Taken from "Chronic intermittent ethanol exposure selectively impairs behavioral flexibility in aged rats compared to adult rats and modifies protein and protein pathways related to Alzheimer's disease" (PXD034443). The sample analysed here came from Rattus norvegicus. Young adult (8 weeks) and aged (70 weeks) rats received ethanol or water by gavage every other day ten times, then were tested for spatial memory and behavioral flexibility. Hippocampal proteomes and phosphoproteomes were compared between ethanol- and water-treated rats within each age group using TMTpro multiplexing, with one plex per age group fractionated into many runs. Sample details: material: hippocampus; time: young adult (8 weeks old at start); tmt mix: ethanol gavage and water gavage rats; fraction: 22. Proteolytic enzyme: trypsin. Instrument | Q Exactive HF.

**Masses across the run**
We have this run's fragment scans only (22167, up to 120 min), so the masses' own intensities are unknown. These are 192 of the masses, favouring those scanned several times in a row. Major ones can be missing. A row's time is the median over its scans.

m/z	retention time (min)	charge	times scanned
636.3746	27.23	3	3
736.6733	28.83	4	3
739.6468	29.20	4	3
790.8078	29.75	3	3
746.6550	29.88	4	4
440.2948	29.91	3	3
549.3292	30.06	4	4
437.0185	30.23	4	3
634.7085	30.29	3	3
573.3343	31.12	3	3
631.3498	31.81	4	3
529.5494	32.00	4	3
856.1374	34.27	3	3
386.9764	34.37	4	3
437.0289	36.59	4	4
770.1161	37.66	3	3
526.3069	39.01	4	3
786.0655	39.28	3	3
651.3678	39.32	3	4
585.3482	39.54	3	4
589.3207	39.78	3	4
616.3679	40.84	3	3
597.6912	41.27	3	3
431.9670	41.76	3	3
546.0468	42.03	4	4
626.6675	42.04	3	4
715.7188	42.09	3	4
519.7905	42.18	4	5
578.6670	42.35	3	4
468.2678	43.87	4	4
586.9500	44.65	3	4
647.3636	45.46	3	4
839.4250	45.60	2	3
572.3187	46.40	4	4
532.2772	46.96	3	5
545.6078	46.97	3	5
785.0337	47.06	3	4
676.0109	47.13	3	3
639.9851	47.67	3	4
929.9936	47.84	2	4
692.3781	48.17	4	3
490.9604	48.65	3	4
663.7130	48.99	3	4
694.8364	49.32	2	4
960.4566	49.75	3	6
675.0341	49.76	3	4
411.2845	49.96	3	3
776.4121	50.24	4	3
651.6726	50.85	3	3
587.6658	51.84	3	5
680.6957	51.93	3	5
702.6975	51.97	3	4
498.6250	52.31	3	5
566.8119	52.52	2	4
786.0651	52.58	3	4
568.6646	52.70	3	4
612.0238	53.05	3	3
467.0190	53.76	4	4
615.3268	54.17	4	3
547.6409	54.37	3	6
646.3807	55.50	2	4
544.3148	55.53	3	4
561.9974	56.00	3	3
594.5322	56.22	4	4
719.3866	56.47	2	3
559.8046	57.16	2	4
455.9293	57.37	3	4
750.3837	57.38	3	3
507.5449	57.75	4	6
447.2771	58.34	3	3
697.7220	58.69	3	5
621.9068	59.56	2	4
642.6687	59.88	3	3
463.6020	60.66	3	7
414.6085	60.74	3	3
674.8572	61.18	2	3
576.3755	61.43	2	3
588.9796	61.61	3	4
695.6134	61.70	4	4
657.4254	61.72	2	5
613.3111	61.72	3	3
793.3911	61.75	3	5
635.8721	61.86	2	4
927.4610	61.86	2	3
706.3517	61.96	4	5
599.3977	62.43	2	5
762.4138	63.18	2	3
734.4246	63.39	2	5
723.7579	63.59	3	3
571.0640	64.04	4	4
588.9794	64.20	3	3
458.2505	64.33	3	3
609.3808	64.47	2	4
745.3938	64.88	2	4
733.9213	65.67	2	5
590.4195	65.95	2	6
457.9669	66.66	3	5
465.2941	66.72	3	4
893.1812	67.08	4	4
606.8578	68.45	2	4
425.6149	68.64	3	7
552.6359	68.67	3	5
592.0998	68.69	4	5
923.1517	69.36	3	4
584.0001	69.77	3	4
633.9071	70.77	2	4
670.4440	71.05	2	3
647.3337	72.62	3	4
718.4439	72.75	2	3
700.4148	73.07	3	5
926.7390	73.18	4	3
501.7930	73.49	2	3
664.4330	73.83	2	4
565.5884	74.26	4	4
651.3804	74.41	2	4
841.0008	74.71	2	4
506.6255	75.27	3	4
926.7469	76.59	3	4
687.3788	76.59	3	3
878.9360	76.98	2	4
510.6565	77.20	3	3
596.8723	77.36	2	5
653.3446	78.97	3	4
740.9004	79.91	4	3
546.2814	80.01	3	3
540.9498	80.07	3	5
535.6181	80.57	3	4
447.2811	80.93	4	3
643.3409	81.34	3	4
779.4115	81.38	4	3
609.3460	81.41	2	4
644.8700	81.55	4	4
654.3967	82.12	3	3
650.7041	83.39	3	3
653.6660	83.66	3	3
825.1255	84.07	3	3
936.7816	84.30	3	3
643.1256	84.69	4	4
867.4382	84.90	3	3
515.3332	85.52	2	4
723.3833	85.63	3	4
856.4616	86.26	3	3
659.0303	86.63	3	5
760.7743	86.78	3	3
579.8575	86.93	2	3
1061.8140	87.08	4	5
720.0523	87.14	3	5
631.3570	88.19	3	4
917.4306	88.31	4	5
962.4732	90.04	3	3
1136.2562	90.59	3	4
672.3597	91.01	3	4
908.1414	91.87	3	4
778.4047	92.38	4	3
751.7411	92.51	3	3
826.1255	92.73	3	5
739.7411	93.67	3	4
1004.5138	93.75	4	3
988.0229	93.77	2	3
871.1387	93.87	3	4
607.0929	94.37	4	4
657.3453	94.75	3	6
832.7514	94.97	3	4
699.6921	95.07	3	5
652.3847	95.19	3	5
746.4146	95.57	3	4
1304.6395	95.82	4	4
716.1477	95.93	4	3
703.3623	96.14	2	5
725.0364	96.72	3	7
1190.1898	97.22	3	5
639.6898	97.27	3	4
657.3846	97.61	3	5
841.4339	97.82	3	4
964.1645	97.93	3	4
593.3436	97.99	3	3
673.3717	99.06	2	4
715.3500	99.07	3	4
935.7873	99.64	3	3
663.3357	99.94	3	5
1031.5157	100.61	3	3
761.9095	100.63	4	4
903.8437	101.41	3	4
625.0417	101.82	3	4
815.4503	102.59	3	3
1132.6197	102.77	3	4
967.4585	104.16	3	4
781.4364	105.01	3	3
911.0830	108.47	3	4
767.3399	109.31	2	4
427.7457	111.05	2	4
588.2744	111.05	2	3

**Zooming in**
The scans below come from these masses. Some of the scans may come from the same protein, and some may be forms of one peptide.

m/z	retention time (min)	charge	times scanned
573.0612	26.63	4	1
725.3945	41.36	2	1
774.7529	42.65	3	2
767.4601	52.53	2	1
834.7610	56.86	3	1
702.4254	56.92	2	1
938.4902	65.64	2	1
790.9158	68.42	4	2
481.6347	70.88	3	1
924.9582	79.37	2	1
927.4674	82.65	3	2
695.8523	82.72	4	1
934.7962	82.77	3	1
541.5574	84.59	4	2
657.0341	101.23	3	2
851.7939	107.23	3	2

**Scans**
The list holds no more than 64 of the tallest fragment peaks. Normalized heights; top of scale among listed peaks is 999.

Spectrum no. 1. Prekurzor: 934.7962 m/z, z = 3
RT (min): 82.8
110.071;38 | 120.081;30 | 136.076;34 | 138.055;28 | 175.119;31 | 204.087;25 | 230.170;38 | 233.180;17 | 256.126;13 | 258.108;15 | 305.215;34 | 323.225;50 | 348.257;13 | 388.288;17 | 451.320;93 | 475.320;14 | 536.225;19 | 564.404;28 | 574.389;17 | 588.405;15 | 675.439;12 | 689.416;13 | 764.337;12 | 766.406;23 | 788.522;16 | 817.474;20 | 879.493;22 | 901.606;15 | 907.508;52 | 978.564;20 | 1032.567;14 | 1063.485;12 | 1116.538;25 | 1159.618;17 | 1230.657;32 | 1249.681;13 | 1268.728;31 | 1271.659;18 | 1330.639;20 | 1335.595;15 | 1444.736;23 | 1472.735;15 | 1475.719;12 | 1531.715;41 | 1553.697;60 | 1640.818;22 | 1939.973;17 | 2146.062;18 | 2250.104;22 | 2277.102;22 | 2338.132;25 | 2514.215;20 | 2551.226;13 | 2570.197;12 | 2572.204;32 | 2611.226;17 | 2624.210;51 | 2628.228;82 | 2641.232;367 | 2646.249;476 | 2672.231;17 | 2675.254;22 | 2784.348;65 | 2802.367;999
Peptide matches: {"[TMTpro]-C[Carbamidomethyl]STLLVVGDNSPAVEAVVEC[Carbamidomethyl]NSR with a sodium ion in place of a proton (+21.982 Da); the site is not settled": "possible"}
Annotation:
110.071;38 ? | 120.081;30 ? | 136.076;34 ? | 138.055;28 ? | 175.119;31 y1 | 204.087;25 ? | 230.170;38 ? | 233.180;17 ? | 256.126;13 ? | 258.108;15 ? | 305.215;34 tag ion | 323.225;50 ? | 348.257;13 ? | 388.288;17 ? | 451.320;93 ? | 475.320;14 ? | 536.225;19 y4 | 564.404;28 ? | 574.389;17 ? | 588.405;15 ? | 675.439;12 ? | 689.416;13 ? | 764.337;12 y6 | 766.406;23 b4 | 788.522;16 ? | 817.474;20 ? | 879.493;22 b5 | 901.606;15 ? | 907.508;52 ? | 978.564;20 b6 | 1032.567;14 ? | 1063.485;12 y9 | 1116.538;25 ? | 1159.618;17 ? | 1230.657;32 ? | 1249.681;13 ? | 1268.728;31 ? | 1271.659;18 b9 | 1330.639;20 y12 | 1335.595;15 ? | 1444.736;23 a11 | 1472.735;15 b11 | 1475.719;12 ? | 1531.715;41 y14 | 1553.697;60 ? | 1640.818;22 b13 | 1939.973;17 b16 | 2146.062;18 ? | 2250.104;22 ? | 2277.102;22 ? | 2338.132;25 y22 | 2514.215;20 ? | 2551.226;13 ? | 2570.197;12 ? | 2572.204;32 ? | 2611.226;17 b22-NH3 | 2624.210;51 ? | 2628.228;82 ? | 2641.232;367 ? | 2646.249;476 ? | 2672.231;17 ? | 2675.254;22 ? | 2784.348;65 ? | 2802.367;999 parent

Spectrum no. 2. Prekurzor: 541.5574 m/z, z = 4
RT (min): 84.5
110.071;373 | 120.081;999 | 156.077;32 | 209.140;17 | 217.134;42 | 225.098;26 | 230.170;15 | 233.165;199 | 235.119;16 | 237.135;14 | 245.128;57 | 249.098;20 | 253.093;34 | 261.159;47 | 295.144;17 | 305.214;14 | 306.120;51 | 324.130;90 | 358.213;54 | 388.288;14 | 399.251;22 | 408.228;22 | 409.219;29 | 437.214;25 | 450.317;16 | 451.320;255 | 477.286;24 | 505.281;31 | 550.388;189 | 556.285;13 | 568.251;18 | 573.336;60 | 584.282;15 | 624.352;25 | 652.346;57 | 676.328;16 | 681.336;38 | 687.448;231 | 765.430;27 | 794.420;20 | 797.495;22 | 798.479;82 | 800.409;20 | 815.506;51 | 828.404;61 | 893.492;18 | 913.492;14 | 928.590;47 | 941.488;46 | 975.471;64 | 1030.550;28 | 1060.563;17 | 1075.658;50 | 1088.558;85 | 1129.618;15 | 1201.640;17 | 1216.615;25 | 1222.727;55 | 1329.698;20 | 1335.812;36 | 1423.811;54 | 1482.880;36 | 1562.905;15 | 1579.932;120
Peptide matches: {"FLADHPFLFFIQHVK[TMTpro]": "confident"}
Annotation:
110.071;373 imm. H | 120.081;999 imm. F | 156.077;32 ? | 209.140;17 internal HV-CO | 217.134;42 internal PF-CO | 225.098;26 internal DH-CO | 230.170;15 ? | 233.165;199 a2 | 235.119;16 internal HP | 237.135;14 internal HV | 245.128;57 internal PF | 249.098;20 ? | 253.093;34 internal DH | 261.159;47 b2 | 295.144;17 internal FF | 305.214;14 tag ion | 306.120;51 ? | 324.130;90 internal ADH | 358.213;54 internal PFL | 388.288;14 ? | 399.251;22 ? | 408.228;22 internal FLF | 409.219;29 ? | 437.214;25 internal LADH | 450.317;16 ? | 451.320;255 y1 | 477.286;24 ? | 505.281;31 internal PFLF | 550.388;189 y2 | 556.285;13 a5 | 568.251;18 ? | 573.336;60 ? | 584.282;15 b5 | 624.352;25 ? | 652.346;57 internal PFLFF | 676.328;16 ? | 681.336;38 b6 | 687.448;231 y3 | 765.430;27 internal PFLFFI | 794.420;20 ? | 797.495;22 y4-H2O | 798.479;82 y4-NH3 | 800.409;20 a7 | 815.506;51 y4 | 828.404;61 b7 | 893.492;18 ? | 913.492;14 a8 | 928.590;47 y5 | 941.488;46 b8 | 975.471;64 ? | 1030.550;28 ? | 1060.563;17 a9 | 1075.658;50 y6 | 1088.558;85 b9 | 1129.618;15 ? | 1201.640;17 ? | 1216.615;25 ? | 1222.727;55 y7 | 1329.698;20 ? | 1335.812;36 y8 | 1423.811;54 ? | 1482.880;36 y9 | 1562.905;15 y10-NH3 | 1579.932;120 y10

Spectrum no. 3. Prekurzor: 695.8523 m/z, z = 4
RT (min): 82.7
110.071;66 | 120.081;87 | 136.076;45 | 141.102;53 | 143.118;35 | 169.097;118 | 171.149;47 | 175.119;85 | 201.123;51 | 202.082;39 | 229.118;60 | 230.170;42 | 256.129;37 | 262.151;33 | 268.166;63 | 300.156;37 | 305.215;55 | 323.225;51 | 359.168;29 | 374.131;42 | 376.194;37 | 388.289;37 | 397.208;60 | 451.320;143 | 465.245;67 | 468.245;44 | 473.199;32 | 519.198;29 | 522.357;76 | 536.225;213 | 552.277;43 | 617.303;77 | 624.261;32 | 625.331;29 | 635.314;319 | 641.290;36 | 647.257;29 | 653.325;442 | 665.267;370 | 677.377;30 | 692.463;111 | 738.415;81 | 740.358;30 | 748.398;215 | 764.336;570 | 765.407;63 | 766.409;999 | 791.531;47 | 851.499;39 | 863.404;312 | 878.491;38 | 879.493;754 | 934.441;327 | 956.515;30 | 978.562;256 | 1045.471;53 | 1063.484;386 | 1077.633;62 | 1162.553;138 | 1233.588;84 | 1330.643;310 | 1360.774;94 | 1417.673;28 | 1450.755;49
Peptide matches: {"[TMTpro]-C[Carbamidomethyl]STLLVVGDNSPAVEAVVEC[Carbamidomethyl]NSR": "confident"}
Annotation:
110.071;66 ? | 120.081;87 ? | 136.076;45 ? | 141.102;53 internal PA-CO | 143.118;35 ? | 169.097;118 internal PA | 171.149;47 ? | 175.119;85 y1 | 201.123;51 internal VE-CO | 202.082;39 internal NS | 229.118;60 internal VE | 230.170;42 ? | 256.129;37 internal SPA | 262.151;33 y2 | 268.166;63 internal PAV | 300.156;37 internal AVE | 305.215;55 tag ion | 323.225;51 ? | 359.168;29 y3-NH3 | 374.131;42 internal GDNS | 376.194;37 y3 | 388.289;37 ? | 397.208;60 internal PAVE | 451.320;143 ? | 465.245;67 b1 | 468.245;44 internal PAVEA | 473.199;32 ? | 519.198;29 y4-NH3 | 522.357;76 ? | 536.225;213 y4 | 552.277;43 b2 | 617.303;77 y11++ | 624.261;32 ? | 625.331;29 a3 | 635.314;319 b3-H2O | 641.290;36 ? | 647.257;29 y5-H2O | 653.325;442 b3 | 665.267;370 y5 | 677.377;30 ? | 692.463;111 ? | 738.415;81 a4 | 740.358;30 ? | 748.398;215 b4-H2O | 764.336;570 y6 | 765.407;63 ? | 766.409;999 b4 | 791.531;47 ? | 851.499;39 a5 | 863.404;312 y7 | 878.491;38 ? | 879.493;754 b5 | 934.441;327 y8 | 956.515;30 ? | 978.562;256 b6 | 1045.471;53 y9-H2O | 1063.484;386 y9 | 1077.633;62 b7 | 1162.553;138 y10 | 1233.588;84 y11 | 1330.643;310 y12 | 1360.774;94 ? | 1417.673;28 y13 | 1450.755;49 b11

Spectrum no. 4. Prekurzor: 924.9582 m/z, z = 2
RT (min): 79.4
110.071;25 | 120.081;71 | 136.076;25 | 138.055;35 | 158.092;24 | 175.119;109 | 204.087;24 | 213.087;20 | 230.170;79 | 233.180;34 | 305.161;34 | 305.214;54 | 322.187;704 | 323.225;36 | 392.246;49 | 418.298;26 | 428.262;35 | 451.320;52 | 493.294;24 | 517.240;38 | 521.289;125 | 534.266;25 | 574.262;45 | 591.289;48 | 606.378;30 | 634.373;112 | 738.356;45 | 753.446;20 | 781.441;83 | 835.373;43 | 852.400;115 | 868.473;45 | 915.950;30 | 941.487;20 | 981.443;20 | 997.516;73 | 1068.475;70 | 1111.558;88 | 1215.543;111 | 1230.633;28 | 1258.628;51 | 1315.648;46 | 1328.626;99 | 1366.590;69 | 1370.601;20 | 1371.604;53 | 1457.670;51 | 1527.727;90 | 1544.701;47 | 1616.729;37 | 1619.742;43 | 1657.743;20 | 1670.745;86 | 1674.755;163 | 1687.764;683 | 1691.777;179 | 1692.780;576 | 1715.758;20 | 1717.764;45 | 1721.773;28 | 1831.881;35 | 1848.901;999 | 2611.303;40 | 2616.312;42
Peptide matches: {"[TMTpro]-SEIFSENFGPDFR": "confident"}
Annotation:
110.071;25 ? | 120.081;71 imm. F | 136.076;25 ? | 138.055;35 ? | 158.092;24 y1-NH3 | 175.119;109 y1 | 204.087;24 ? | 213.087;20 internal PD | 230.170;79 ? | 233.180;34 ? | 305.161;34 y2-NH3 | 305.214;54 tag ion | 322.187;704 y2 | 323.225;36 ? | 392.246;49 b1 | 418.298;26 ? | 428.262;35 ? | 451.320;52 ? | 493.294;24 a2 | 517.240;38 y4-NH3 | 521.289;125 b2 | 534.266;25 y4 | 574.262;45 y5-NH3 | 591.289;48 y5 | 606.378;30 a3 | 634.373;112 b3 | 738.356;45 y6 | 753.446;20 a4 | 781.441;83 b4 | 835.373;43 y7-NH3 | 852.400;115 y7 | 868.473;45 b5 | 915.950;30 parent-H2O++ | 941.487;20 ? | 981.443;20 y8 | 997.516;73 b6 | 1068.475;70 y9 | 1111.558;88 b7 | 1215.543;111 y10 | 1230.633;28 a8 | 1258.628;51 b8 | 1315.648;46 b9 | 1328.626;99 y11 | 1366.590;69 ? | 1370.601;20 ? | 1371.604;53 ? | 1457.670;51 y12 | 1527.727;90 b11 | 1544.701;47 ? | 1616.729;37 ? | 1619.742;43 ? | 1657.743;20 ? | 1670.745;86 ? | 1674.755;163 ? | 1687.764;683 ? | 1691.777;179 ? | 1692.780;576 ? | 1715.758;20 ? | 1717.764;45 ? | 1721.773;28 ? | 1831.881;35 ? | 1848.901;999 parent | 2611.303;40 ? | 2616.312;42 ?

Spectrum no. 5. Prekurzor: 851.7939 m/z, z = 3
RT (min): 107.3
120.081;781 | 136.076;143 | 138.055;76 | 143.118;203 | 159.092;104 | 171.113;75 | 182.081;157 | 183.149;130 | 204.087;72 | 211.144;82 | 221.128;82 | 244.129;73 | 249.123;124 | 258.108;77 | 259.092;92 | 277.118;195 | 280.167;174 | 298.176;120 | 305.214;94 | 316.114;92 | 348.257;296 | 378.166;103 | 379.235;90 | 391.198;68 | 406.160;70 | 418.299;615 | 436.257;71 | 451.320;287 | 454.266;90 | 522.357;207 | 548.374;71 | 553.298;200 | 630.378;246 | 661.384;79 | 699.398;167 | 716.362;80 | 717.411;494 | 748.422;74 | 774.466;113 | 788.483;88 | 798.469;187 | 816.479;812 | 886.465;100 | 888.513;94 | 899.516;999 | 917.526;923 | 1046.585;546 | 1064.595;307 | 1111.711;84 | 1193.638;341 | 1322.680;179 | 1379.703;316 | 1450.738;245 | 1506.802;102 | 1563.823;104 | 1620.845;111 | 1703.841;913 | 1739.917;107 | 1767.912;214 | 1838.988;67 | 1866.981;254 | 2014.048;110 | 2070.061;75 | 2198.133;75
Peptide matches: {"[TMTpro]-LPDSVTFEEGALIEPLSVGIY": "confident"}
Annotation:
120.081;781 imm. F | 136.076;143 imm. Y | 138.055;76 ? | 143.118;203 internal GI-CO | 159.092;104 ? | 171.113;75 internal GI | 182.081;157 y1 | 183.149;130 internal PL-CO | 204.087;72 ? | 211.144;82 internal PL | 221.128;82 internal TF-CO | 244.129;73 internal SVG | 249.123;124 internal TF | 258.108;77 internal EGA | 259.092;92 internal EE | 277.118;195 internal FE | 280.167;174 internal PLS-H2O | 298.176;120 internal PLS | 305.214;94 tag ion | 316.114;92 internal EEG | 348.257;296 ? | 378.166;103 internal TFE | 379.235;90 ? | 391.198;68 ? | 406.160;70 internal FEE | 418.299;615 b1 | 436.257;71 ? | 451.320;287 ? | 454.266;90 internal PLSVG | 522.357;207 ? | 548.374;71 ? | 553.298;200 ? | 630.378;246 b3 | 661.384;79 ? | 699.398;167 b4-H2O | 716.362;80 ? | 717.411;494 b4 | 748.422;74 y7 | 774.466;113 ? | 788.483;88 a5 | 798.469;187 b5-H2O | 816.479;812 b5 | 886.465;100 ? | 888.513;94 ? | 899.516;999 b6-H2O | 917.526;923 b6 | 1046.585;546 b7-H2O | 1064.595;307 b7 | 1111.711;84 ? | 1193.638;341 b8 | 1322.680;179 b9 | 1379.703;316 b10 | 1450.738;245 b11 | 1506.802;102 ? | 1563.823;104 b12 | 1620.845;111 ? | 1703.841;913 ? | 1739.917;107 ? | 1767.912;214 ? | 1838.988;67 ? | 1866.981;254 ? | 2014.048;110 ? | 2070.061;75 ? | 2198.133;75 ?

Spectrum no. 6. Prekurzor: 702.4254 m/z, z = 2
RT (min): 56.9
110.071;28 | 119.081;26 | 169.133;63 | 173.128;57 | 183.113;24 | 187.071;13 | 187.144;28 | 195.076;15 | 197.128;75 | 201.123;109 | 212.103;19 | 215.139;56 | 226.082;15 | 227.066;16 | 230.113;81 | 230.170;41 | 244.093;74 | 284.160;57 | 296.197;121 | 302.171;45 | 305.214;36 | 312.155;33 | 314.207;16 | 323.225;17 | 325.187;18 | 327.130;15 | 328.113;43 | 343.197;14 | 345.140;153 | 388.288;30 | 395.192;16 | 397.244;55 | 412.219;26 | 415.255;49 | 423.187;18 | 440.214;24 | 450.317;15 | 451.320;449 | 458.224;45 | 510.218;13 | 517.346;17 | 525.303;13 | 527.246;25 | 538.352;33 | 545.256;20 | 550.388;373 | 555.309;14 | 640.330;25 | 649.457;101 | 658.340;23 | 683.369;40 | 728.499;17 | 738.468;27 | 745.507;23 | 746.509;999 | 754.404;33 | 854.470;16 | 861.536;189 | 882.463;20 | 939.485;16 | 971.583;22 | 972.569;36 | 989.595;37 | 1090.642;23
Peptide matches: {"LSLTQDPVVK[TMTpro]": "confident"}
Annotation:
110.071;28 ? | 119.081;26 ? | 169.133;63 internal PV-CO | 173.128;57 a2 | 183.113;24 b2-H2O | 187.071;13 ? | 187.144;28 internal LT-CO | 195.076;15 ? | 197.128;75 internal PV | 201.123;109 b2 | 212.103;19 internal TQ-H2O | 215.139;56 internal LT | 226.082;15 ? | 227.066;16 ? | 230.113;81 internal TQ | 230.170;41 ? | 244.093;74 internal QD | 284.160;57 internal SLT-H2O | 296.197;121 b3-H2O | 302.171;45 internal SLT | 305.214;36 tag ion | 312.155;33 internal DPV | 314.207;16 b3 | 323.225;17 ? | 325.187;18 internal LTQ-H2O | 327.130;15 internal TQD-H2O | 328.113;43 ? | 343.197;14 internal LTQ | 345.140;153 internal TQD | 388.288;30 ? | 395.192;16 ? | 397.244;55 b4-H2O | 412.219;26 ? | 415.255;49 b4 | 423.187;18 ? | 440.214;24 internal QDPV | 450.317;15 ? | 451.320;449 y1 | 458.224;45 internal LTQD | 510.218;13 ? | 517.346;17 ? | 525.303;13 b5-H2O | 527.246;25 ? | 538.352;33 ? | 545.256;20 ? | 550.388;373 y2 | 555.309;14 ? | 640.330;25 b6-H2O | 649.457;101 y3 | 658.340;23 b6 | 683.369;40 ? | 728.499;17 y4-H2O | 738.468;27 ? | 745.507;23 ? | 746.509;999 y4 | 754.404;33 ? | 854.470;16 ? | 861.536;189 y5 | 882.463;20 ? | 939.485;16 ? | 971.583;22 y6-H2O | 972.569;36 y6-NH3 | 989.595;37 y6 | 1090.642;23 y7

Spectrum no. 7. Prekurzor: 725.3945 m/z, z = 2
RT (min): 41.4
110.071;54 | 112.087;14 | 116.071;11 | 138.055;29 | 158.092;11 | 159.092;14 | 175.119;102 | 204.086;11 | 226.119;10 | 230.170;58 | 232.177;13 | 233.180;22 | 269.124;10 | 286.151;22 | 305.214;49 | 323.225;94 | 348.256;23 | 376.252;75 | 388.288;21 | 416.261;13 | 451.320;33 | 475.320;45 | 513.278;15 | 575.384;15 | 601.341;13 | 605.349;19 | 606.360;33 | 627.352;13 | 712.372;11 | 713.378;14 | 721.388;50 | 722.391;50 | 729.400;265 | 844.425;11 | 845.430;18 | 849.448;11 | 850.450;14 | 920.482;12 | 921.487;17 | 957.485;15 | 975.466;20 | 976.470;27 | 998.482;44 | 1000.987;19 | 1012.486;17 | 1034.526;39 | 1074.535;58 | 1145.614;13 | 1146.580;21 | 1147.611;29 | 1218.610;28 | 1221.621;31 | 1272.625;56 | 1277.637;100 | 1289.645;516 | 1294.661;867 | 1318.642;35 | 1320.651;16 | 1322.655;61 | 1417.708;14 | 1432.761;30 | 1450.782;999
Peptide matches: {"[TMTpro]-AVMDQANLQR": "confident"}
Annotation:
110.071;54 ? | 112.087;14 imm. R-NH3 | 116.071;11 ? | 138.055;29 ? | 158.092;11 y1-NH3 | 159.092;14 ? | 175.119;102 y1 | 204.086;11 ? | 226.119;10 ? | 230.170;58 ? | 232.177;13 ? | 233.180;22 ? | 269.124;10 ? | 286.151;22 y2-NH3 | 305.214;49 tag ion | 323.225;94 ? | 348.256;23 a1 | 376.252;75 b1 | 388.288;21 ? | 416.261;13 y3 | 451.320;33 ? | 475.320;45 b2 | 513.278;15 y4-NH3 | 575.384;15 ? | 601.341;13 y5 | 605.349;19 ? | 606.360;33 b3 | 627.352;13 ? | 712.372;11 y6-NH3 | 713.378;14 ? | 721.388;50 b4 | 722.391;50 ? | 729.400;265 y6 | 844.425;11 y7 | 845.430;18 ? | 849.448;11 b5 | 850.450;14 ? | 920.482;12 b6 | 921.487;17 ? | 957.485;15 ? | 975.466;20 y8 | 976.470;27 ? | 998.482;44 ? | 1000.987;19 ? | 1012.486;17 ? | 1034.526;39 b7 | 1074.535;58 y9 | 1145.614;13 ? | 1146.580;21 ? | 1147.611;29 b8 | 1218.610;28 ? | 1221.621;31 ? | 1272.625;56 ? | 1277.637;100 ? | 1289.645;516 ? | 1294.661;867 ? | 1318.642;35 ? | 1320.651;16 ? | 1322.655;61 ? | 1417.708;14 ? | 1432.761;30 ? | 1450.782;999 ?

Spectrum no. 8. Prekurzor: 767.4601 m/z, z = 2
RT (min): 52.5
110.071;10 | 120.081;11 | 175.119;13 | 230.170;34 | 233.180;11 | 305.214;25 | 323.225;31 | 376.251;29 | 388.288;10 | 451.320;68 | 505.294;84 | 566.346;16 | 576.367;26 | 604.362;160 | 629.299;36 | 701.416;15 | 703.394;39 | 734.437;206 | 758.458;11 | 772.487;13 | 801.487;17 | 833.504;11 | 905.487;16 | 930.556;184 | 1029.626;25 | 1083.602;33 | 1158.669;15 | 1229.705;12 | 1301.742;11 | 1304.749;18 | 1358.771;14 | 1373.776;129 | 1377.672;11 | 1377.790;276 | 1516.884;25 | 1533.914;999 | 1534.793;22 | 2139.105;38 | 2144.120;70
Peptide matches: {"[TMTpro]-AEVPVPADK[TMTpro]": "confident"}
Annotation:
110.071;10 ? | 120.081;11 ? | 175.119;13 ? | 230.170;34 ? | 233.180;11 ? | 305.214;25 tag ion | 323.225;31 ? | 376.251;29 b1 | 388.288;10 ? | 451.320;68 y1 | 505.294;84 b2 | 566.346;16 y2 | 576.367;26 a3 | 604.362;160 b3 | 629.299;36 ? | 701.416;15 b4 | 703.394;39 ? | 734.437;206 y4 | 758.458;11 parent-H2O++ | 772.487;13 ? | 801.487;17 ? | 833.504;11 y5 | 905.487;16 ? | 930.556;184 y6 | 1029.626;25 y7 | 1083.602;33 b8 | 1158.669;15 y8 | 1229.705;12 ? | 1301.742;11 ? | 1304.749;18 ? | 1358.771;14 ? | 1373.776;129 ? | 1377.672;11 ? | 1377.790;276 ? | 1516.884;25 ? | 1533.914;999 parent | 1534.793;22 ? | 2139.105;38 ? | 2144.120;70 ?

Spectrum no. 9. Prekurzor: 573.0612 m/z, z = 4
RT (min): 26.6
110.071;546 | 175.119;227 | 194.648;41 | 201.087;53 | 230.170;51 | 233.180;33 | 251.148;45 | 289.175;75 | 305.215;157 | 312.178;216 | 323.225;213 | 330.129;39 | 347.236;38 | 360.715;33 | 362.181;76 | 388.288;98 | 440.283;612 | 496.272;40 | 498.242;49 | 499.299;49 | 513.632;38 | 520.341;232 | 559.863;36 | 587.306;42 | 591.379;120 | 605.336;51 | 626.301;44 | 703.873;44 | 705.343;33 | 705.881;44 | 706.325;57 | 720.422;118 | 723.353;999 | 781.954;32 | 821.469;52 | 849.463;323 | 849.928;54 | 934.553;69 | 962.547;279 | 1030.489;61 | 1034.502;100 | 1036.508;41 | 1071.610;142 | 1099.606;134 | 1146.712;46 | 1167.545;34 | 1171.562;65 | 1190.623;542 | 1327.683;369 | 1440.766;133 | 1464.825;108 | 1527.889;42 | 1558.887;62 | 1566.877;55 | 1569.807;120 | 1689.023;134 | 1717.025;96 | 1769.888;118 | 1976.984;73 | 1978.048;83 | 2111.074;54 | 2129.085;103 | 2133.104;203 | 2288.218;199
Peptide matches: not identified

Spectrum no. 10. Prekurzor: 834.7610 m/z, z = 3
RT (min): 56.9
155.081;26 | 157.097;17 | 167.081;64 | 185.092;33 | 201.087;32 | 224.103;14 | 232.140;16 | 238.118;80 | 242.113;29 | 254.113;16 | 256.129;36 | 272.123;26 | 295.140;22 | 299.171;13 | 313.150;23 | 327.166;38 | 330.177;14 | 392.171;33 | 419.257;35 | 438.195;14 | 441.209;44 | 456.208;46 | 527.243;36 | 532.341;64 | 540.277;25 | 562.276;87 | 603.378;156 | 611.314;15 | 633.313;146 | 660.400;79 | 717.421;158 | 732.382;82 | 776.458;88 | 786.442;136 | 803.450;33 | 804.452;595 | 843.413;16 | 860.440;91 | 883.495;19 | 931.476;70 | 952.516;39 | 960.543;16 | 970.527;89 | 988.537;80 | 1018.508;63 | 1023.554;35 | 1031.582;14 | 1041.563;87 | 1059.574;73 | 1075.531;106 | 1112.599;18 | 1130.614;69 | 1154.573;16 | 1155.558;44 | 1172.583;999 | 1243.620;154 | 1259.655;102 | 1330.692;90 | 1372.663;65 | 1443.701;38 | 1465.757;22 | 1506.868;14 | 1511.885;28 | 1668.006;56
Peptide matches: {"[TMTpro]-NLAGGSPSAAEAPGSAQVAGLC[Carbamidomethyl]GR": "confident"}
Annotation:
155.081;26 internal PG | 157.097;17 internal SP-CO | 167.081;64 internal SP-H2O | 185.092;33 internal SP | 201.087;32 internal AE | 224.103;14 internal GSP-H2O | 232.140;16 y2 | 238.118;80 internal PSA-H2O | 242.113;29 internal GSP | 254.113;16 internal SPS-H2O | 256.129;36 internal PSA | 272.123;26 internal SPS | 295.140;22 ? | 299.171;13 internal AQV | 313.150;23 internal APGS | 327.166;38 internal PSAA | 330.177;14 ? | 392.171;33 y3 | 419.257;35 b1 | 438.195;14 ? | 441.209;44 internal PGSAQ | 456.208;46 internal PSAAE | 527.243;36 internal PSAAEA | 532.341;64 b2 | 540.277;25 internal PGSAQV | 562.276;87 y5 | 603.378;156 b3 | 611.314;15 ? | 633.313;146 y6 | 660.400;79 b4 | 717.421;158 b5 | 732.382;82 y7 | 776.458;88 a6 | 786.442;136 b6-H2O | 803.450;33 ? | 804.452;595 b6 | 843.413;16 y8-NH3 | 860.440;91 y8 | 883.495;19 b7-H2O | 931.476;70 y9 | 952.516;39 ? | 960.543;16 a8 | 970.527;89 b8-H2O | 988.537;80 b8 | 1018.508;63 y10 | 1023.554;35 ? | 1031.582;14 a9 | 1041.563;87 b9-H2O | 1059.574;73 b9 | 1075.531;106 y11 | 1112.599;18 b10-H2O | 1130.614;69 b10 | 1154.573;16 y12-H2O | 1155.558;44 y12-NH3 | 1172.583;999 y12 | 1243.620;154 y13 | 1259.655;102 b11 | 1330.692;90 b12 | 1372.663;65 y14 | 1443.701;38 y15 | 1465.757;22 ? | 1506.868;14 ? | 1511.885;28 ? | 1668.006;56 ?

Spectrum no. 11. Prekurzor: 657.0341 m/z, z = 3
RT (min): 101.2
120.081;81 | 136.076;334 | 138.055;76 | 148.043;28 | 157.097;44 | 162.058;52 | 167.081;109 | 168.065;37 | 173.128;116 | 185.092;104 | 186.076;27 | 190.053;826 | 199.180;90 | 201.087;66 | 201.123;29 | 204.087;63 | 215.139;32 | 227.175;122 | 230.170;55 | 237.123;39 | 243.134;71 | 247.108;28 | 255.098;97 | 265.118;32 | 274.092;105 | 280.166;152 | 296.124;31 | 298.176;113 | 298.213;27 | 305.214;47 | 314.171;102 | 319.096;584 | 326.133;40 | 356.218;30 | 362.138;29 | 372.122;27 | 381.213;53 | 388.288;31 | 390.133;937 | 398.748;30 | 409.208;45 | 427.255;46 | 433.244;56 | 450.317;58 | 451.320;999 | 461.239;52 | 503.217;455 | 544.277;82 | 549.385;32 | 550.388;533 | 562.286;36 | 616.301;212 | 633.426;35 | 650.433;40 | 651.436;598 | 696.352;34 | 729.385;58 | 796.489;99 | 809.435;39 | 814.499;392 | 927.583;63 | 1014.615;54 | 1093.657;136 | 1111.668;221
Peptide matches: {"[Acetyl]-M[Oxidation]EALILEPSLYTVK[TMTpro]": "confident"}
Annotation:
120.081;81 ? | 136.076;334 imm. Y | 138.055;76 ? | 148.043;28 ? | 157.097;44 internal PS-CO | 162.058;52 a1 | 167.081;109 internal PS-H2O | 168.065;37 ? | 173.128;116 internal SL-CO | 185.092;104 internal PS | 186.076;27 ? | 190.053;826 b1 | 199.180;90 internal LI-CO | 201.087;66 internal EA | 201.123;29 internal SL | 204.087;63 ? | 215.139;32 internal LE-CO | 227.175;122 internal LI | 230.170;55 ? | 237.123;39 internal YT-CO | 243.134;71 internal LE | 247.108;28 internal YT-H2O | 255.098;97 b2-CH4SO | 265.118;32 internal YT | 274.092;105 ? | 280.166;152 internal PSL-H2O | 296.124;31 ? | 298.176;113 internal PSL | 298.213;27 internal ALI | 305.214;47 tag ion | 314.171;102 internal EAL | 319.096;584 b2 | 326.133;40 b3-CH4SO | 356.218;30 internal ILE | 362.138;29 a3 | 372.122;27 b3-H2O | 381.213;53 ? | 388.288;31 ? | 390.133;937 b3 | 398.748;30 y4-H2O++ | 409.208;45 ? | 427.255;46 internal EALI | 433.244;56 ? | 450.317;58 ? | 451.320;999 y1 | 461.239;52 internal PSLY | 503.217;455 b4 | 544.277;82 ? | 549.385;32 ? | 550.388;533 y2 | 562.286;36 internal PSLYT | 616.301;212 b5 | 633.426;35 y3-H2O | 650.433;40 ? | 651.436;598 y3 | 696.352;34 ? | 729.385;58 b6 | 796.489;99 y4-H2O | 809.435;39 ? | 814.499;392 y4 | 927.583;63 y5 | 1014.615;54 y6 | 1093.657;136 y7-H2O | 1111.668;221 y7

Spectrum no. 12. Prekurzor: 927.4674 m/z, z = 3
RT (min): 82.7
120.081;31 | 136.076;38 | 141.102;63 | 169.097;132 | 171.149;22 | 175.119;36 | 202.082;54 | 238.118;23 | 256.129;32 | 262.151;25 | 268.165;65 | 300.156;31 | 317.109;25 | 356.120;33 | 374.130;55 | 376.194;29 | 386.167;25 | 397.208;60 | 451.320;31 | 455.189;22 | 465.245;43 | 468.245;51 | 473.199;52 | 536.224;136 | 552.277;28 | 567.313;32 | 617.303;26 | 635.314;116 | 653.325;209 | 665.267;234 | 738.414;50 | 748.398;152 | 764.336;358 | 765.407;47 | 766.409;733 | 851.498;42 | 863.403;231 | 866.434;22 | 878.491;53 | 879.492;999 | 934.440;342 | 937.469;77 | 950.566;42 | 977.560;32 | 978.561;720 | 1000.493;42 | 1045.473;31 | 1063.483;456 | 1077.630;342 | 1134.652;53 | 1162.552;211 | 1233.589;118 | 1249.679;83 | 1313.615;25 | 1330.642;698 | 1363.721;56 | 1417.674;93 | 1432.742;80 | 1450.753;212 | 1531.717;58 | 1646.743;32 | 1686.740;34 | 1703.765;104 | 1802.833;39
Same neutral mass as scan 3, at another charge and at about the same time. Shared peaks include that scan's y7, y8, y9, y10, y11, y11++, y12 and y13.
Peptide matches: {"[TMTpro]-C[Carbamidomethyl]STLLVVGDNSPAVEAVVEC[Carbamidomethyl]NSR": "confident"}
Annotation:
120.081;31 ? | 136.076;38 ? | 141.102;63 internal PA-CO | 169.097;132 internal PA | 171.149;22 ? | 175.119;36 y1 | 202.082;54 internal NS | 238.118;23 internal SPA-H2O | 256.129;32 internal SPA | 262.151;25 y2 | 268.165;65 internal PAV | 300.156;31 internal AVE | 317.109;25 internal DNS | 356.120;33 ? | 374.130;55 internal GDNS | 376.194;29 y3 | 386.167;25 internal VGDN | 397.208;60 internal PAVE | 451.320;31 ? | 455.189;22 ? | 465.245;43 b1 | 468.245;51 internal PAVEA | 473.199;52 ? | 536.224;136 y4 | 552.277;28 b2 | 567.313;32 internal PAVEAV | 617.303;26 y11++ | 635.314;116 b3-H2O | 653.325;209 b3 | 665.267;234 y5 | 738.414;50 a4 | 748.398;152 b4-H2O | 764.336;358 y6 | 765.407;47 ? | 766.409;733 b4 | 851.498;42 a5 | 863.403;231 y7 | 866.434;22 ? | 878.491;53 ? | 879.492;999 b5 | 934.440;342 y8 | 937.469;77 ? | 950.566;42 a6 | 977.560;32 ? | 978.561;720 b6 | 1000.493;42 ? | 1045.473;31 y9-H2O | 1063.483;456 y9 | 1077.630;342 b7 | 1134.652;53 b8 | 1162.552;211 y10 | 1233.589;118 y11 | 1249.679;83 b9 | 1313.615;25 y12-NH3 | 1330.642;698 y12 | 1363.721;56 b10 | 1417.674;93 y13 | 1432.742;80 b11-H2O | 1450.753;212 b11 | 1531.717;58 y14 | 1646.743;32 y15 | 1686.740;34 y16-NH3 | 1703.765;104 y16 | 1802.833;39 y17

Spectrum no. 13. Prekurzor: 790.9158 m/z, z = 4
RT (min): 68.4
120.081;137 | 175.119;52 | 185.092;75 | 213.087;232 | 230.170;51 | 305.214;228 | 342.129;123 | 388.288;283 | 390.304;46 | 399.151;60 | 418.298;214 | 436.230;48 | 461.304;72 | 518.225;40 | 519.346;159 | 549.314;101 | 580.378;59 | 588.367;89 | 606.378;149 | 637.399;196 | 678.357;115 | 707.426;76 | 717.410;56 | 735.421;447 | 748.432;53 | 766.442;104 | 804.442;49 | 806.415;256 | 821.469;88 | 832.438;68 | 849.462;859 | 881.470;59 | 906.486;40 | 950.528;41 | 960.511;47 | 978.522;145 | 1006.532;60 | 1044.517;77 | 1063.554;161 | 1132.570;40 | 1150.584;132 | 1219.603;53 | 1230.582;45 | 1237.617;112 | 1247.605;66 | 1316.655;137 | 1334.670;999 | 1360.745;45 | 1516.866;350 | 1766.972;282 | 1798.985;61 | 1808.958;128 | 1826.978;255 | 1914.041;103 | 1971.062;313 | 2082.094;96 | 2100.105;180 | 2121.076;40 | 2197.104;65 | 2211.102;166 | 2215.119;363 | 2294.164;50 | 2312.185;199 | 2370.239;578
Peptide matches: {"[TMTpro]-ITSENPDEGFK[TMTpro]PSSGTVQELNFR": "confident"}
Annotation:
120.081;137 imm. F | 175.119;52 y1 | 185.092;75 internal PS | 213.087;232 internal PD | 230.170;51 ? | 305.214;228 tag ion | 342.129;123 internal PDE | 388.288;283 ? | 390.304;46 a1 | 399.151;60 internal PDEG | 418.298;214 b1 | 436.230;48 y3 | 461.304;72 ? | 518.225;40 ? | 519.346;159 b2 | 549.314;101 y4 | 580.378;59 internal FK[TMTpro] | 588.367;89 b3-H2O | 606.378;149 b3 | 637.399;196 internal GFK[TMTpro] | 678.357;115 y5 | 707.426;76 a4 | 717.410;56 b4-H2O | 735.421;447 b4 | 748.432;53 ? | 766.442;104 internal EGFK[TMTpro] | 804.442;49 ? | 806.415;256 y6 | 821.469;88 a5 | 832.438;68 b5-NH3 | 849.462;859 b5 | 881.470;59 ? | 906.486;40 ? | 950.528;41 ? | 960.511;47 ? | 978.522;145 internal PDEGFK[TMTpro] | 1006.532;60 y8 | 1044.517;77 b7-NH3 | 1063.554;161 y9 | 1132.570;40 y10-H2O | 1150.584;132 y10 | 1219.603;53 y11-H2O | 1230.582;45 b9-NH3 | 1237.617;112 y11 | 1247.605;66 b9 | 1316.655;137 y12-H2O | 1334.670;999 y12 | 1360.745;45 ? | 1516.866;350 ? | 1766.972;282 y13 | 1798.985;61 a11 | 1808.958;128 b11-H2O | 1826.978;255 b11 | 1914.041;103 y14 | 1971.062;313 y15 | 2082.094;96 y16-H2O | 2100.105;180 y16 | 2121.076;40 ? | 2197.104;65 y17-H2O | 2211.102;166 ? | 2215.119;363 y17 | 2294.164;50 y18-H2O | 2312.185;199 y18 | 2370.239;578 ?

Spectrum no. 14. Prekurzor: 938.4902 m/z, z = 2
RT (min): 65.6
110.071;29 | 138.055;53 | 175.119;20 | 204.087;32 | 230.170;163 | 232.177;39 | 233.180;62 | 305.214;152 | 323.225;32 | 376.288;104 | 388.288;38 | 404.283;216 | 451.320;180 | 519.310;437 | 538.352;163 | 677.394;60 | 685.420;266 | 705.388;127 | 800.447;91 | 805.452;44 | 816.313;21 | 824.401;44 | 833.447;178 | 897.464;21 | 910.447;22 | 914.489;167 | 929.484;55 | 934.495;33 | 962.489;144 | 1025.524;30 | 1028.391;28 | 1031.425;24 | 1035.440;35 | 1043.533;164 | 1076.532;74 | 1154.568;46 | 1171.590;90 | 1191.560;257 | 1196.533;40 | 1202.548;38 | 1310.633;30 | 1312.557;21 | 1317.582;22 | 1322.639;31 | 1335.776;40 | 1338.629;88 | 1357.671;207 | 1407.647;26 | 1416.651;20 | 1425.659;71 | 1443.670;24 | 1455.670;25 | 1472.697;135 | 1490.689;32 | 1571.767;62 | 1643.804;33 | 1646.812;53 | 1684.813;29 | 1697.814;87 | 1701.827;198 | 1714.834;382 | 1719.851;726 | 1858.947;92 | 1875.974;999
Peptide matches: {"[TMTpro]-VDWQENDFSK[TMTpro]": "confident"}
Annotation:
110.071;29 ? | 138.055;53 ? | 175.119;20 ? | 204.087;32 ? | 230.170;163 ? | 232.177;39 ? | 233.180;62 ? | 305.214;152 tag ion | 323.225;32 ? | 376.288;104 a1 | 388.288;38 ? | 404.283;216 b1 | 451.320;180 y1 | 519.310;437 b2 | 538.352;163 y2 | 677.394;60 a3 | 685.420;266 y3 | 705.388;127 b3 | 800.447;91 y4 | 805.452;44 a4 | 816.313;21 ? | 824.401;44 ? | 833.447;178 b4 | 897.464;21 y5-NH3 | 910.447;22 ? | 914.489;167 y5 | 929.484;55 parent-H2O++ | 934.495;33 a5 | 962.489;144 b5 | 1025.524;30 y6-H2O | 1028.391;28 ? | 1031.425;24 ? | 1035.440;35 ? | 1043.533;164 y6 | 1076.532;74 b6 | 1154.568;46 y7-NH3 | 1171.590;90 y7 | 1191.560;257 b7 | 1196.533;40 ? | 1202.548;38 ? | 1310.633;30 a8 | 1312.557;21 ? | 1317.582;22 ? | 1322.639;31 ? | 1335.776;40 ? | 1338.629;88 b8 | 1357.671;207 y8 | 1407.647;26 b9-H2O | 1416.651;20 ? | 1425.659;71 b9 | 1443.670;24 ? | 1455.670;25 y9-NH3 | 1472.697;135 y9 | 1490.689;32 ? | 1571.767;62 ? | 1643.804;33 ? | 1646.812;53 ? | 1684.813;29 ? | 1697.814;87 ? | 1701.827;198 ? | 1714.834;382 ? | 1719.851;726 ? | 1858.947;92 ? | 1875.974;999 parent

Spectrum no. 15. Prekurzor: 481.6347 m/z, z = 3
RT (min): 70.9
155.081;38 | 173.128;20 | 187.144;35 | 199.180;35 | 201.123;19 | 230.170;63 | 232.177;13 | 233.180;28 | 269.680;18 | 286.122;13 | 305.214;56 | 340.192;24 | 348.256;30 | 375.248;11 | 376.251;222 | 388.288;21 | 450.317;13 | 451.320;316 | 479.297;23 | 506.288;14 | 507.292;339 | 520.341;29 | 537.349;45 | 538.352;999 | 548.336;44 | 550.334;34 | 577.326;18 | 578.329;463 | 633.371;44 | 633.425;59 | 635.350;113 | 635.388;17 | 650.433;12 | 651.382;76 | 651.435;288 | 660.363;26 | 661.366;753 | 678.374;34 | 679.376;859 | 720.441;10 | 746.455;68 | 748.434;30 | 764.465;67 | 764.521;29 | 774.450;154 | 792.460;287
Peptide matches: {"[TMTpro]-AMATLLSK[TMTpro]": "confident"}
Annotation:
155.081;38 ? | 173.128;20 internal LS-CO | 187.144;35 ? | 199.180;35 ? | 201.123;19 internal LS | 230.170;63 ? | 232.177;13 ? | 233.180;28 ? | 269.680;18 y2++ | 286.122;13 ? | 305.214;56 tag ion | 340.192;24 ? | 348.256;30 a1 | 375.248;11 ? | 376.251;222 b1 | 388.288;21 ? | 450.317;13 ? | 451.320;316 y1 | 479.297;23 a2 | 506.288;14 ? | 507.292;339 b2 | 520.341;29 y2-H2O | 537.349;45 ? | 538.352;999 y2 | 548.336;44 ? | 550.334;34 a3 | 577.326;18 ? | 578.329;463 b3 | 633.371;44 ? | 633.425;59 y3-H2O | 635.350;113 ? | 635.388;17 ? | 650.433;12 ? | 651.382;76 a4 | 651.435;288 y3 | 660.363;26 ? | 661.366;753 b4-H2O | 678.374;34 ? | 679.376;859 b4 | 720.441;10 ? | 746.455;68 ? | 748.434;30 ? | 764.465;67 a5 | 764.521;29 y4 | 774.450;154 b5-H2O | 792.460;287 b5

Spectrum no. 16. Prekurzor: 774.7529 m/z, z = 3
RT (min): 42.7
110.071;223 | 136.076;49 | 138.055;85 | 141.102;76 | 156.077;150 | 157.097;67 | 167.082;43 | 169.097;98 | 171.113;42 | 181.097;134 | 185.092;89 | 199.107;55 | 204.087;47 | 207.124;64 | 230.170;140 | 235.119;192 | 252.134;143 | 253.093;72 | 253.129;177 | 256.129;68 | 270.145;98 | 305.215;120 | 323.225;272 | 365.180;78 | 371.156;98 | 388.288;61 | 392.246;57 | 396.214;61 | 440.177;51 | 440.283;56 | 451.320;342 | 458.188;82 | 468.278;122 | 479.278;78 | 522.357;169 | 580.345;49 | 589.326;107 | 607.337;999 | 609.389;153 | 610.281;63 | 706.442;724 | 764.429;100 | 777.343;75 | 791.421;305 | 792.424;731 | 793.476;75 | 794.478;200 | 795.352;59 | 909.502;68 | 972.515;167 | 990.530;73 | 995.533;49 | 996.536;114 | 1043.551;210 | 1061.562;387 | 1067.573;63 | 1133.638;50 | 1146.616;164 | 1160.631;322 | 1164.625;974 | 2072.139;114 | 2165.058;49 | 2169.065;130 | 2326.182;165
Peptide matches: {"[TMTpro]-SSQPSPTAVPASDSPSAK[TMTpro]": "confident"}
Annotation:
110.071;223 ? | 136.076;49 ? | 138.055;85 ? | 141.102;76 ? | 156.077;150 ? | 157.097;67 ? | 167.082;43 ? | 169.097;98 ? | 171.113;42 ? | 181.097;134 ? | 185.092;89 ? | 199.107;55 ? | 204.087;47 ? | 207.124;64 ? | 230.170;140 ? | 235.119;192 ? | 252.134;143 internal PTA-H2O | 253.093;72 ? | 253.129;177 ? | 256.129;68 internal PAS | 270.145;98 internal PTA | 305.215;120 tag ion | 323.225;272 ? | 365.180;78 ? | 371.156;98 internal PASD | 388.288;61 ? | 392.246;57 b1 | 396.214;61 ? | 440.177;51 ? | 440.283;56 ? | 451.320;342 y1 | 458.188;82 internal PASDS | 468.278;122 ? | 479.278;78 b2 | 522.357;169 y2 | 580.345;49 ? | 589.326;107 b3-H2O | 607.337;999 b3 | 609.389;153 y3 | 610.281;63 ? | 706.442;724 y4 | 764.429;100 ? | 777.343;75 ? | 791.421;305 b5 | 792.424;731 ? | 793.476;75 y5 | 794.478;200 ? | 795.352;59 ? | 909.502;68 ? | 972.515;167 ? | 990.530;73 ? | 995.533;49 y7 | 996.536;114 ? | 1043.551;210 ? | 1061.562;387 ? | 1067.573;63 ? | 1133.638;50 ? | 1146.616;164 ? | 1160.631;322 ? | 1164.625;974 ? | 2072.139;114 ? | 2165.058;49 ? | 2169.065;130 ? | 2326.182;165 ?

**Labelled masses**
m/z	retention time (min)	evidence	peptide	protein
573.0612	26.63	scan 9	unknown	-
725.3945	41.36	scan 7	[TMTpro]-AVMDQANLQR	Hspa4l
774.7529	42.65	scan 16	[TMTpro]-SSQPSPTAVPASDSPSAK[TMTpro]	Map7d1
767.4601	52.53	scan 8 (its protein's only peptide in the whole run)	[TMTpro]-AEVPVPADK[TMTpro]	Angel2 (rests on one peptide)
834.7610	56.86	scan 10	[TMTpro]-NLAGGSPSAAEAPGSAQVAGLC[Carbamidomethyl]GR	Aplp1
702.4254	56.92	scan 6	LSLTQDPVVK[TMTpro]	Hspa4l
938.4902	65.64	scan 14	[TMTpro]-VDWQENDFSK[TMTpro]	Acaca
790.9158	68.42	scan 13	[TMTpro]-ITSENPDEGFK[TMTpro]PSSGTVQELNFR	Acaca
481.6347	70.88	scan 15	[TMTpro]-AMATLLSK[TMTpro]	Slc12a2
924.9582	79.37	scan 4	[TMTpro]-SEIFSENFGPDFR	Slc12a2
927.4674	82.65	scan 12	[TMTpro]-C[Carbamidomethyl]STLLVVGDNSPAVEAVVEC[Carbamidomethyl]NSR	Ndrg3
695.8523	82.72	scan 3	[TMTpro]-C[Carbamidomethyl]STLLVVGDNSPAVEAVVEC[Carbamidomethyl]NSR	Ndrg3
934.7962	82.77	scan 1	[TMTpro]-C[Carbamidomethyl]STLLVVGDNSPAVEAVVEC[Carbamidomethyl]NSR plus a sodium ion in place of a proton (+21.982 Da), site not determined (only a guess)	Ndrg3, if the peptide is right
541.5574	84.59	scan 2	FLADHPFLFFIQHVK[TMTpro]	Serpinb6a
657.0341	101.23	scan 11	[Acetyl]-M[Oxidation]EALILEPSLYTVK[TMTpro]	Copz1
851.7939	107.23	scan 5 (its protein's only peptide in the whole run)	[TMTpro]-LPDSVTFEEGALIEPLSVGIY	Sord (rests on one peptide)

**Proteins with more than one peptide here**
- Scans 4 and 15: 2 peptides of Solute carrier family 12 member 2 (Slc12a2, E9PTX9). These scans cover residues 461-473 and 1062-1069 of its 1203 residues.
- Scans 6 and 7: 2 peptides of Heat shock 70 kDa protein 4L (Hspa4l, F7F2F3). These scans cover residues 502-511 and 937-946 of its 1017 residues.
- Scans 13 and 14: 2 peptides of Acetyl-CoA carboxylase 1 (Acaca, P11497). These scans cover residues 266-275 and 509-531 of its 2345 residues.